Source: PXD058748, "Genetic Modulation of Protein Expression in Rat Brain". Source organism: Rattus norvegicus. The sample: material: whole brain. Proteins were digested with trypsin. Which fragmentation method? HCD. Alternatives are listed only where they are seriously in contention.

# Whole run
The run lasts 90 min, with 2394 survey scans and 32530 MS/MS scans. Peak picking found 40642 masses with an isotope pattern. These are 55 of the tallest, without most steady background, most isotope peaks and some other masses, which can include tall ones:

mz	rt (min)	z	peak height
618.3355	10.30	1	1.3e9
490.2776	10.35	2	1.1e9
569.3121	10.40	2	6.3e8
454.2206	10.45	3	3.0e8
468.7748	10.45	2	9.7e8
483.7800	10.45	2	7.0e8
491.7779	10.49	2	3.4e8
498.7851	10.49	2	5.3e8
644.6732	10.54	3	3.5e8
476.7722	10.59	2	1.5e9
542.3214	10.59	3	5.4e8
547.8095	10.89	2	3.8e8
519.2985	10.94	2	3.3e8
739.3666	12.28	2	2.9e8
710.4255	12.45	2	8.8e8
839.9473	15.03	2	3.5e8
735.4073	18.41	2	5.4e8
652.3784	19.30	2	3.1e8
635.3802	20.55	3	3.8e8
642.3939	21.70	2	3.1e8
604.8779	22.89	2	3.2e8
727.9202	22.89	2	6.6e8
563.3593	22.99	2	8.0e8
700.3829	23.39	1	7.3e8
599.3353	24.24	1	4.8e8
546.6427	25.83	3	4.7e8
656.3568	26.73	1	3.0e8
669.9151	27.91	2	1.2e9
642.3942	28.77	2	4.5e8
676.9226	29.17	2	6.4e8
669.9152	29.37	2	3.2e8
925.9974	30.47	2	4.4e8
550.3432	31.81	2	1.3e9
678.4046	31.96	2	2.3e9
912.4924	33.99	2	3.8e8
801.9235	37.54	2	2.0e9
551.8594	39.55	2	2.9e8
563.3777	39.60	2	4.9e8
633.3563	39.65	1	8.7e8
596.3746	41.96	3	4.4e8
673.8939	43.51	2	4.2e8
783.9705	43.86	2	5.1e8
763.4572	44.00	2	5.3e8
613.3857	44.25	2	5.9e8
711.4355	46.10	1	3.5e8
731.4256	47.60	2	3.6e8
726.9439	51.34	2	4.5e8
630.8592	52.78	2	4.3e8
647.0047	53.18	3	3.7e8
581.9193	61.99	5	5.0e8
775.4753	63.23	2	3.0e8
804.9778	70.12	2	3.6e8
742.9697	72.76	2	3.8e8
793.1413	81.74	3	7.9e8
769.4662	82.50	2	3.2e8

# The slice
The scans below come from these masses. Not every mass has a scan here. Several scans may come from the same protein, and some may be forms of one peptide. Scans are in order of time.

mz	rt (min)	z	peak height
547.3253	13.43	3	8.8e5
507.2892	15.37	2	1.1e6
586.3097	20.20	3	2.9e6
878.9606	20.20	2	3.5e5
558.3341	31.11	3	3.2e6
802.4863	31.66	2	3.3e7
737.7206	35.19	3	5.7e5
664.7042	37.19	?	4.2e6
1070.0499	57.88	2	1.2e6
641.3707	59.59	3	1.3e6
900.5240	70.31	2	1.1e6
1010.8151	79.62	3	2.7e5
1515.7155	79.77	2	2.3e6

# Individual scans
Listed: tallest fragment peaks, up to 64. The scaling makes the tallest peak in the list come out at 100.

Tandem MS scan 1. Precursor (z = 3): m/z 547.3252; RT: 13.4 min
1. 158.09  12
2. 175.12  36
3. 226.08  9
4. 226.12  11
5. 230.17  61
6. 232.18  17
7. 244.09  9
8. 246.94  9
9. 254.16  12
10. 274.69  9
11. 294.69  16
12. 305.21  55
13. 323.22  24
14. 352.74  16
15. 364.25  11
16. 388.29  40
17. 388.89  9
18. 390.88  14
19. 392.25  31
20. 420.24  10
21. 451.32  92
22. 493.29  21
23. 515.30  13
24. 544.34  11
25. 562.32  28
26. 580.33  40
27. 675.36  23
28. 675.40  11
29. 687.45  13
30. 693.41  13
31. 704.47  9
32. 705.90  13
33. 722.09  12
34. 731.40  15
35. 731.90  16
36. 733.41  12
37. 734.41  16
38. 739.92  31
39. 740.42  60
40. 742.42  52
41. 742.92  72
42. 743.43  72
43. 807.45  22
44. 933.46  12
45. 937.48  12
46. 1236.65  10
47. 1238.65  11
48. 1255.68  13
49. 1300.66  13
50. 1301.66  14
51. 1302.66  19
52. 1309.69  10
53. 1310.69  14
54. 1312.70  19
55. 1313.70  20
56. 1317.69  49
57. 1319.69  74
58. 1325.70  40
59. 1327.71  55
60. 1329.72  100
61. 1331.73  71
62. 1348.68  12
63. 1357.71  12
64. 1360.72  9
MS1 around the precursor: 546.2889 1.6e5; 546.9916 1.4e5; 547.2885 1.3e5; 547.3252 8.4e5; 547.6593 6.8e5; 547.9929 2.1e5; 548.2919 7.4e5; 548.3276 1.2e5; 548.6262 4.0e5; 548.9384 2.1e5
Ions assigned:
y2++ 274.69
whole tag 305.21
y3++ 352.74
a1 364.25
b1 392.25
y1 451.32
b2 493.29
b3-H2O 562.32
b3 580.33
b4-H2O 675.40
y3-NH3 687.45
b4 693.41
y3 704.47
b5 807.45
Assignment: (tmtpro)-STSLNERPK(tmtpro)
ID confidence: near certain

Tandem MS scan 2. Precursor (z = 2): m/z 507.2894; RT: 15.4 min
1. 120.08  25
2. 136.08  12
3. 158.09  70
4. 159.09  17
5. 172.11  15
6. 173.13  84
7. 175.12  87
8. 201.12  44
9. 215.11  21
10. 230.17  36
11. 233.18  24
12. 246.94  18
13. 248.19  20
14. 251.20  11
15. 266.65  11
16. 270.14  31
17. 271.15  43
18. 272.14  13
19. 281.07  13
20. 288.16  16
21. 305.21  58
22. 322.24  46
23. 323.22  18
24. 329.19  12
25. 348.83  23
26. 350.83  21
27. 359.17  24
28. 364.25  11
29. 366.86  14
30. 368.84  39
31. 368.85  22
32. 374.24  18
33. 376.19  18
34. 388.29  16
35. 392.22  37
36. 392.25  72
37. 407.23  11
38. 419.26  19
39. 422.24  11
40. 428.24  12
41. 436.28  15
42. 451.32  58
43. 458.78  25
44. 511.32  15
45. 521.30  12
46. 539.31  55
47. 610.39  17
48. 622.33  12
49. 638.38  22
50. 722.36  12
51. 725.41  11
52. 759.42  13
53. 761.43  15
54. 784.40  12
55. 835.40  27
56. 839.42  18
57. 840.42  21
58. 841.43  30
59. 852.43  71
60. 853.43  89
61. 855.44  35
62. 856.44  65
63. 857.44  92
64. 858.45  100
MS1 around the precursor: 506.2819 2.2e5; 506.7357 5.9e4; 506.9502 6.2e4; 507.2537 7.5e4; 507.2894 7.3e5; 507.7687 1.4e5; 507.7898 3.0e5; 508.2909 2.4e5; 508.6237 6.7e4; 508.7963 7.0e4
Ions assigned:
immonium F 120.08
y1-NH3 158.09
y1 175.12
y2-NH3 215.11
y3-NH3 272.14
whole tag 305.21
y4-NH3 359.17
a1 364.25
y4 376.19
b1 392.25
a2 511.32
b2-H2O 521.30
b2 539.31
a3 610.39
y6 622.33
b3 638.38
b4 725.41
Assignment: (tmtpro)-SFVSGGR
ID confidence: very likely

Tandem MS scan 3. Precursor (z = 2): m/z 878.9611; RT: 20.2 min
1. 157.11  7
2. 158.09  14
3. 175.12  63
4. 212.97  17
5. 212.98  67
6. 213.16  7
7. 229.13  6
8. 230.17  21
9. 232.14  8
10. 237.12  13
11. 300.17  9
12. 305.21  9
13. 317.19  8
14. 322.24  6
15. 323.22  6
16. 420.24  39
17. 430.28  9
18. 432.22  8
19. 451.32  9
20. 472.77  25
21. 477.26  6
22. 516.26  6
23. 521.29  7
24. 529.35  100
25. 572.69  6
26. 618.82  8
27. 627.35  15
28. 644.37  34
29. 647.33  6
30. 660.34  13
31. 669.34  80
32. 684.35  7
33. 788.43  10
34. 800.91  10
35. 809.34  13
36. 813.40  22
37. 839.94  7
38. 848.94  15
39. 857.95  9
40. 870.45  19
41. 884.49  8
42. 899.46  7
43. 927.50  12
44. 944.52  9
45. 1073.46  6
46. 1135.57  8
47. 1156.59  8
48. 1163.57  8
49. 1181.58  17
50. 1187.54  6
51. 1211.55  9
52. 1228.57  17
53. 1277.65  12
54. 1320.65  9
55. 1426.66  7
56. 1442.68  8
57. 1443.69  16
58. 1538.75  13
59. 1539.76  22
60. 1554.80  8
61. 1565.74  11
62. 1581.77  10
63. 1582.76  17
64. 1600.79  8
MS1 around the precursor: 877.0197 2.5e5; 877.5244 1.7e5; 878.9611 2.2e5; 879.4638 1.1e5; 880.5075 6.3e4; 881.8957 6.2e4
Ions assigned:
y1-H2O 157.11
y1-NH3 158.09
y1 175.12
internal VL 213.16
y2-NH3 229.13
y3-NH3 300.17
whole tag 305.21
y3 317.19
b1 420.24
y4 430.28
y9++ 472.77
b2 521.29
y5 529.35
y11++ 618.82
y6-NH3 627.35
y6 644.37
y12-H2O++ 660.34
y12++ 669.34
b3 684.35
b4 813.40
prec-NH3++ 870.45
y9-NH3 927.50
y9 944.52
b8-NH3 1211.55
b8 1228.57
y12-NH3 1320.65
Assignment: (tmtpro)-DTYEGSRDVLAAR
ID confidence: near certain

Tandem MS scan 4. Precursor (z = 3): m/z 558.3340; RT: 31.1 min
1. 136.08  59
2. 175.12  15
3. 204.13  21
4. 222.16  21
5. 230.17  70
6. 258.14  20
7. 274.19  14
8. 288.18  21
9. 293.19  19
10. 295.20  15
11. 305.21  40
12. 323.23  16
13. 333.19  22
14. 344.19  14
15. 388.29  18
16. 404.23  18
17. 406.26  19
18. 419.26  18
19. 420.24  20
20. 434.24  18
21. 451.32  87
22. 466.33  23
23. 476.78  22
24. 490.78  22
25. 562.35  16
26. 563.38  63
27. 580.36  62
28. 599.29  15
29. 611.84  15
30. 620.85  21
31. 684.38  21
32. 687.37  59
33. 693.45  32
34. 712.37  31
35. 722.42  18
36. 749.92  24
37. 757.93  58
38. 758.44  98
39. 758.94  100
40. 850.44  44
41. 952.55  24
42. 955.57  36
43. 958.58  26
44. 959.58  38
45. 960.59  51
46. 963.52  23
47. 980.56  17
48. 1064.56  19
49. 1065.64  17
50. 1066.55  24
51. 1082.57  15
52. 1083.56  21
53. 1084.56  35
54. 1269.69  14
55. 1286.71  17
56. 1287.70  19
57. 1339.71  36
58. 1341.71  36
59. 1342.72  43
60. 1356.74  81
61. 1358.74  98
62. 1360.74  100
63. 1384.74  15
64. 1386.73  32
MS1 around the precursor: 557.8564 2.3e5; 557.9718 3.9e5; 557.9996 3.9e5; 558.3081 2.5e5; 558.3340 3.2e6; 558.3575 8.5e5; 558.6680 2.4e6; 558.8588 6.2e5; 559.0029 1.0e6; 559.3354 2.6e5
Ions assigned:
immonium Y 136.08
b2++ 288.18
whole tag 305.21
b3-NH3++ 344.19
b1 419.26
b4++ 434.24
y1 451.32
b5++ 490.78
y2-H2O 562.35
y2 580.36
b7++ 611.84
b3-NH3 687.37
y3 693.45
b4-NH3 850.44
a5 952.55
b5-NH3 963.52
b5 980.56
Assignment: (tmtpro)-NREYLIEK(tmtpro)
ID confidence: near certain

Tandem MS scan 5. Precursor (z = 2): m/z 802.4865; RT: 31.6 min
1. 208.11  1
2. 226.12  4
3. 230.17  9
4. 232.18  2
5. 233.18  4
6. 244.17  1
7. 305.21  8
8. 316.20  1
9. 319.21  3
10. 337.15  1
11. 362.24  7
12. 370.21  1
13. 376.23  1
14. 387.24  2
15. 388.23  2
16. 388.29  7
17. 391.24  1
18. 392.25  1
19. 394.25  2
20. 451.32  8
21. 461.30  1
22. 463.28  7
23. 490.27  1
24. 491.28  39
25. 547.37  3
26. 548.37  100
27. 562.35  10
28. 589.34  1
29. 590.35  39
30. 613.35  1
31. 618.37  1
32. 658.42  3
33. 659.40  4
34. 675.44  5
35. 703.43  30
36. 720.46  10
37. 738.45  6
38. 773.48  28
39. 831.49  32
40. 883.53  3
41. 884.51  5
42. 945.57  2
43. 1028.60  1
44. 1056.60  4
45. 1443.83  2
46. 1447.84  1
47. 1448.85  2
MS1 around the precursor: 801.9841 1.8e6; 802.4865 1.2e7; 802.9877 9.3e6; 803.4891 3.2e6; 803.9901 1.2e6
Ions assigned:
internal QP 226.12
whole tag 305.21
b1 362.24
y1 451.32
a2 463.28
b2 491.28
y2 548.37
a3 562.35
b3 590.35
y3-H2O 658.42
y3-NH3 659.40
a4 675.44
b4 703.43
y4 773.48
b5 831.49
y5-NH3 884.51
a7 1028.60
b7 1056.60
Assignment: (tmtpro)-GEVLQPQPK(tmtpro)
ID confidence: near certain

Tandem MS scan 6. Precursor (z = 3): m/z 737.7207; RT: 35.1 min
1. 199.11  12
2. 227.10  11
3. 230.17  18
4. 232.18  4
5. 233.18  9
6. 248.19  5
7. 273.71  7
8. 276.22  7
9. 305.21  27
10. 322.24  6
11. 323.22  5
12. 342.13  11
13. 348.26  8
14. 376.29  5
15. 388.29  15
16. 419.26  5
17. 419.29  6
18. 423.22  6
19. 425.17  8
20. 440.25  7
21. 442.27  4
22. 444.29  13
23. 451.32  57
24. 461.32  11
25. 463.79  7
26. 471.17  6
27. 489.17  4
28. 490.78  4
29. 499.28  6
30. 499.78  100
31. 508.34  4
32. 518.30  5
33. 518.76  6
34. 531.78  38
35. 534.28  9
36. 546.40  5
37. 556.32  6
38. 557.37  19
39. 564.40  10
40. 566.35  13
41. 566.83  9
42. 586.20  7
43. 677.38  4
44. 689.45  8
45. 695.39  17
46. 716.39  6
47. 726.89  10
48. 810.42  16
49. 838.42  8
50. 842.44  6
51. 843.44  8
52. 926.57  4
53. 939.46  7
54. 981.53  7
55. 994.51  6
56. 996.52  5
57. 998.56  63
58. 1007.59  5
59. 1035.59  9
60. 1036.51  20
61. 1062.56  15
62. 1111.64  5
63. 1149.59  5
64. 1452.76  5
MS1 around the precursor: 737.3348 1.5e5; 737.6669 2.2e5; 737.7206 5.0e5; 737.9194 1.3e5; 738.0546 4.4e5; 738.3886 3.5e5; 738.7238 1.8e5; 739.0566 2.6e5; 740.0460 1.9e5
Ions assigned:
whole tag 305.21
internal PED 342.13
y1 451.32
b1 461.32
internal PEDE 471.17
internal PM(ox)ED 489.17
y6++ 518.76
b6++ 531.78
a2 546.40
b2-NH3 557.37
y2 566.35
internal PEDED 586.20
y3-H2O 677.38
y3 695.39
prec-CH4SO+++ 716.39
y4 810.42
y5 939.46
b6-CH4SO 998.56
y6 1036.51
b6 1062.56
b7-CH4SO 1111.64
y7 1149.59
b10-CH4SO 1452.76
Assignment: (tmtpro)-RIPM(ox)EDIPEDEDK(tmtpro)
ID confidence: near certain

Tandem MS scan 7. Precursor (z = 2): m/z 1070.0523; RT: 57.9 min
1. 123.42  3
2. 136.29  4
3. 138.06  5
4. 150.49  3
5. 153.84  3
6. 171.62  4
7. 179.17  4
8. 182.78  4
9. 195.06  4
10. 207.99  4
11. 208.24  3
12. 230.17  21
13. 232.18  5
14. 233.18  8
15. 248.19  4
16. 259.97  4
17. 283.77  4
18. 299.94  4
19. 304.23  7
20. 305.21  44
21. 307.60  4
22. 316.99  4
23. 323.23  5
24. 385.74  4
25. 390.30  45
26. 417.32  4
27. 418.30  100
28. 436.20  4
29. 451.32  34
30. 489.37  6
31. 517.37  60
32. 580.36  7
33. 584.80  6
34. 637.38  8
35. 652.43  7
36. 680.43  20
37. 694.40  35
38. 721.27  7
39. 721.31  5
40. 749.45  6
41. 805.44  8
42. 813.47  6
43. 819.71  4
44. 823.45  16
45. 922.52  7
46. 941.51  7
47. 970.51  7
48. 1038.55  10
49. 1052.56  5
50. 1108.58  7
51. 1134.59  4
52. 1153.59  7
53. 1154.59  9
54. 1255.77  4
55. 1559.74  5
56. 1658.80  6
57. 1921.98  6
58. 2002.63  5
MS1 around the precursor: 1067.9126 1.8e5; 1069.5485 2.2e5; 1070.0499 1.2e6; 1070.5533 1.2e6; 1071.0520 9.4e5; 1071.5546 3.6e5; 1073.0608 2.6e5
Ions assigned:
whole tag 305.21
a1 390.30
b1 418.30
y1 451.32
a2 489.37
b2 517.37
y2 580.36
y3 637.38
a3 652.43
b3 680.43
y4 694.40
y5-H2O 805.44
y5 823.45
y6 922.52
b5 941.51
y8-CH4SO 1134.59
b7-CH4SO 1153.59
b7-CH4SO M+1 1154.59
b11 1559.74
Assignment: (tmtpro)-IVYC(cam)TM(ox)EVEGGEK(tmtpro)
ID confidence: near certain

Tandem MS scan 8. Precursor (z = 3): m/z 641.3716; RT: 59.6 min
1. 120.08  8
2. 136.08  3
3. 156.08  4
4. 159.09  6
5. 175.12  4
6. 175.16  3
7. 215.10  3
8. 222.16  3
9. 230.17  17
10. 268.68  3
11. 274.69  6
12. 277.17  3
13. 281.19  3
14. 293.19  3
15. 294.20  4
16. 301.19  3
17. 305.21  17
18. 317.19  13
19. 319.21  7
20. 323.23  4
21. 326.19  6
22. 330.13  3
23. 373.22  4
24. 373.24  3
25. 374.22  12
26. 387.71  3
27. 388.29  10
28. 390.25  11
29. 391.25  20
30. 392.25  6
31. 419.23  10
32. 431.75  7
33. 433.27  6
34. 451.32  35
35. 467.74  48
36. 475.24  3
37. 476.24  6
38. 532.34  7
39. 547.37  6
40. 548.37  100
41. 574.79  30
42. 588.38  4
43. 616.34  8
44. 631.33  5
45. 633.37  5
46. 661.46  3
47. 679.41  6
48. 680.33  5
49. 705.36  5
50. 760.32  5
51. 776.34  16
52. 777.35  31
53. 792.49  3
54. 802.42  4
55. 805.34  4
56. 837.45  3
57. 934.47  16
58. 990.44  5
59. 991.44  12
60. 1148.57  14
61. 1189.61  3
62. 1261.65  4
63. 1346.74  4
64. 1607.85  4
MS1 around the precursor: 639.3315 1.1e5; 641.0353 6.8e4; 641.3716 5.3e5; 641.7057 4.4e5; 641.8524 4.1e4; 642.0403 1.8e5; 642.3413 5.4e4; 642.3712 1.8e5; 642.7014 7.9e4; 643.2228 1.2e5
Ions assigned:
immonium F 120.08
y2++ 274.69
whole tag 305.21
y1 451.32
y2 548.37
b7++ 574.79
b8++ 631.33
y3 661.46
b7 1148.57
b8 1261.65
Assignment: (tmtpro)-MHEAIFDLLPK(tmtpro)
ID confidence: very likely

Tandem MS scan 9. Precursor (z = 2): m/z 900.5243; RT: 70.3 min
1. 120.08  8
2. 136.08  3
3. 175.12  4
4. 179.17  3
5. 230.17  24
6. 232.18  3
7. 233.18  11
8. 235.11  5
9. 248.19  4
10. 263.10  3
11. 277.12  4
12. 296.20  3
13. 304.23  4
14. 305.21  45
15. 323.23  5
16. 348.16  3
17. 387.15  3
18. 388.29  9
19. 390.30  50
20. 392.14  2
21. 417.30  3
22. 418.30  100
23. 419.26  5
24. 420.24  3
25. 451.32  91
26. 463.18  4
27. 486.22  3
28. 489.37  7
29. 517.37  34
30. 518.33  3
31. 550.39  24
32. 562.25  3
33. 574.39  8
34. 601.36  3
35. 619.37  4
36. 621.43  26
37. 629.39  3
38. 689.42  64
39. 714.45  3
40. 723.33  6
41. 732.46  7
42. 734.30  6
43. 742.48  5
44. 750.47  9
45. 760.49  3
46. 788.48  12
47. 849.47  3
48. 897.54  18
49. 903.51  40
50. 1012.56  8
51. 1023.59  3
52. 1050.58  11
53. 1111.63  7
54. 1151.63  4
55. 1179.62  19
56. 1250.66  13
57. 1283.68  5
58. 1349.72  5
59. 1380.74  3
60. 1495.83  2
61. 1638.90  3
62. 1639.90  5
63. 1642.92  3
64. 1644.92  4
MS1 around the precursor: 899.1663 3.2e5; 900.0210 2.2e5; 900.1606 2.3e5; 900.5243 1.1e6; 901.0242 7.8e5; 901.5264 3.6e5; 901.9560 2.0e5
Ions assigned:
immonium F 120.08
internal DF-CO 235.11
internal DF 263.10
internal FE 277.12
whole tag 305.21
internal FEA 348.16
internal GDVD 387.15
a1 390.30
internal DFE 392.14
b1 418.30
y1 451.32
internal DFEA 463.18
a2 489.37
b2 517.37
y2 550.39
b3 574.39
y3 621.43
b4 689.42
y4-H2O 732.46
y4 750.47
a5 760.49
b5 788.48
y5 897.54
b6 903.51
y6 1012.56
b7 1050.58
y7 1111.63
a8 1151.63
b8 1179.62
b9 1250.66
y9 1283.68
b10 1349.72
Assignment: (tmtpro)-LVGDVDFEAVK(tmtpro)
ID confidence: near certain

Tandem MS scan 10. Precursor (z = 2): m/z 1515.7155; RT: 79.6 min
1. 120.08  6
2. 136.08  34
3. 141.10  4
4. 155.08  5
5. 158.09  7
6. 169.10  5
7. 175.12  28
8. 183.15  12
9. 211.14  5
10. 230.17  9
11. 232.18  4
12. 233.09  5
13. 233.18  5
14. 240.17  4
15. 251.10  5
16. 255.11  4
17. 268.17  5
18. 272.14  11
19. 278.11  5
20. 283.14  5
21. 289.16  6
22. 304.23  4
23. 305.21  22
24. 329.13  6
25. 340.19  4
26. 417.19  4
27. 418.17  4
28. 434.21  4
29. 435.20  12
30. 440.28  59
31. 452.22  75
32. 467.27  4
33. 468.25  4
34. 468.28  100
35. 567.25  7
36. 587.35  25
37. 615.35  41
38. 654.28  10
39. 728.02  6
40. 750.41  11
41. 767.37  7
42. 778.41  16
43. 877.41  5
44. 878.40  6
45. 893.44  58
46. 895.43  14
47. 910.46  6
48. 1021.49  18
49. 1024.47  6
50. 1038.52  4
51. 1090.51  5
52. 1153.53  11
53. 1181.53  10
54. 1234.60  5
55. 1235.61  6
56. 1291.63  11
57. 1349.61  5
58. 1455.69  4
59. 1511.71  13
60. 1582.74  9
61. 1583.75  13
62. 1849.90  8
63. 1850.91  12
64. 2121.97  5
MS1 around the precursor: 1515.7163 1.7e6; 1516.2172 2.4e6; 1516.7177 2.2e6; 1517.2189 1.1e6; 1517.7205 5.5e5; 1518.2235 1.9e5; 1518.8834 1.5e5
Ions assigned:
immonium F 120.08
immonium Y 136.08
internal PA-CO 141.10
internal GP 155.08
y1-NH3 158.09
internal PA 169.10
y1 175.12
internal PI-CO 183.15
internal PI 211.14
internal PAV 268.17
y2-NH3 272.14
internal YN 278.11
y2 289.16
whole tag 305.21
internal C(cam)PA 329.13
internal PIE 340.19
y3-H2O 434.21
y3-NH3 435.20
a1 440.28
y3 452.22
internal PIEQ 468.25
b1 468.28
y4 567.25
a2 587.35
b2 615.35
y5 654.28
a3 750.41
y6 767.37
b3 778.41
y7-H2O 877.41
y7-NH3 878.40
b4 893.44
y7 895.43
b5 1021.49
y8 1024.47
a6 1153.53
b6 1181.53
y10 1234.60
y10 M+1 1235.61
y11 1291.63
b8 1349.61
y13 1511.71
y14 1582.74
y14 M+1 1583.75
y17 1849.90
y17 M+1 1850.91
Assignment: (tmtpro)-YFYDQC(cam)PAVAGYGPIEQLSDYNR
ID confidence: near certain

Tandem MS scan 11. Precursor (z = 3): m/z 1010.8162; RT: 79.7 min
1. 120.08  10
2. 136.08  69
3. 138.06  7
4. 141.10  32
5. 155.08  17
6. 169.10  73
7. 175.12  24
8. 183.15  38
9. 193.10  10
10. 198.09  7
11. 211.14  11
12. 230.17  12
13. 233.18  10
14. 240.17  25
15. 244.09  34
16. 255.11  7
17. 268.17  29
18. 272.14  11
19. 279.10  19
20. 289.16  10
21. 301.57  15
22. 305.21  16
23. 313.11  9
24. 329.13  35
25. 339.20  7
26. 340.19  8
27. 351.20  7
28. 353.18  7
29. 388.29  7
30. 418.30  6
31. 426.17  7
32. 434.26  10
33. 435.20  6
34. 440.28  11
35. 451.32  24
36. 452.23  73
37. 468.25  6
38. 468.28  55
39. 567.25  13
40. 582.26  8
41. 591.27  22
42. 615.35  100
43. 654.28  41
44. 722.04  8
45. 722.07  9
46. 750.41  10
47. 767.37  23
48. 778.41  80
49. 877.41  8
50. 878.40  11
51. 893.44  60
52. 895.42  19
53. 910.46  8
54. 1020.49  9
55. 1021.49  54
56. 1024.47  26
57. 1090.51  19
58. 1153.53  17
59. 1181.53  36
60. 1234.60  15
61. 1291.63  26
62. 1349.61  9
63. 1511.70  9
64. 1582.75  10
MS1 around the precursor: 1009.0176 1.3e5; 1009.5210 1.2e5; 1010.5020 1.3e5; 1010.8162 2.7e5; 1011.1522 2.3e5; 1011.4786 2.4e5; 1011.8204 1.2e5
Same neutral mass as scan 10, in a different charge state and at about the same time. The peaks in common include that scan's y5, y6, y7, y8, y10, y11, y13 and y14.
Ions assigned:
immonium F 120.08
immonium Y 136.08
internal PA-CO 141.10
internal GP 155.08
internal PA 169.10
y1 175.12
internal PI-CO 183.15
internal PI 211.14
internal DQ 244.09
internal PAV 268.17
y2-NH3 272.14
internal YD 279.10
y2 289.16
whole tag 305.21
internal C(cam)PA 329.13
internal PAVA 339.20
internal PIE 340.19
internal FYD 426.17
y3-NH3 435.20
a1 440.28
y3 452.23
internal PIEQ 468.25
b1 468.28
y4 567.25
b2 615.35
y5 654.28
a3 750.41
y6 767.37
b3 778.41
y7-H2O 877.41
y7-NH3 878.40
b4 893.44
y7 895.42
b5 1021.49
y8 1024.47
a6 1153.53
b6 1181.53
y10 1234.60
y11 1291.63
b8 1349.61
y13 1511.70
y14 1582.75
Assignment: (tmtpro)-YFYDQC(cam)PAVAGYGPIEQLSDYNR
ID confidence: near certain

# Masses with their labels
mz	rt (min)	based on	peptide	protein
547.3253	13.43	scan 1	(tmtpro)-STSLNERPK(tmtpro)	Tsc2
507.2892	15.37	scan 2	(tmtpro)-SFVSGGR	Plxnb2
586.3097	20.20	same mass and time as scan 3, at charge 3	(tmtpro)-DTYEGSRDVLAAR	Rtn4
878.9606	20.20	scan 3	(tmtpro)-DTYEGSRDVLAAR	Rtn4
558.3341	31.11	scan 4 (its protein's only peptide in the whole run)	(tmtpro)-NREYLIEK(tmtpro)	Stk39 (rests on one peptide)
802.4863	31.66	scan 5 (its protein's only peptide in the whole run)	(tmtpro)-GEVLQPQPK(tmtpro)	Comtd1 (rests on one peptide)
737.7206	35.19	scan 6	(tmtpro)-RIPM(ox)EDIPEDEDK(tmtpro)	Agpat4
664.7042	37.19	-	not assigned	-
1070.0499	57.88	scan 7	(tmtpro)-IVYC(cam)TM(ox)EVEGGEK(tmtpro)	Cadps
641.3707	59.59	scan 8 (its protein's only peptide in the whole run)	(tmtpro)-MHEAIFDLLPK(tmtpro)	Vps54 (rests on one peptide)
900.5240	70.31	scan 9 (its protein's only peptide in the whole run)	(tmtpro)-LVGDVDFEAVK(tmtpro)	Mthfd2l (rests on one peptide)
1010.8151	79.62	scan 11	(tmtpro)-YFYDQC(cam)PAVAGYGPIEQLSDYNR	Uqcrc1
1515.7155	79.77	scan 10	(tmtpro)-YFYDQC(cam)PAVAGYGPIEQLSDYNR	Uqcrc1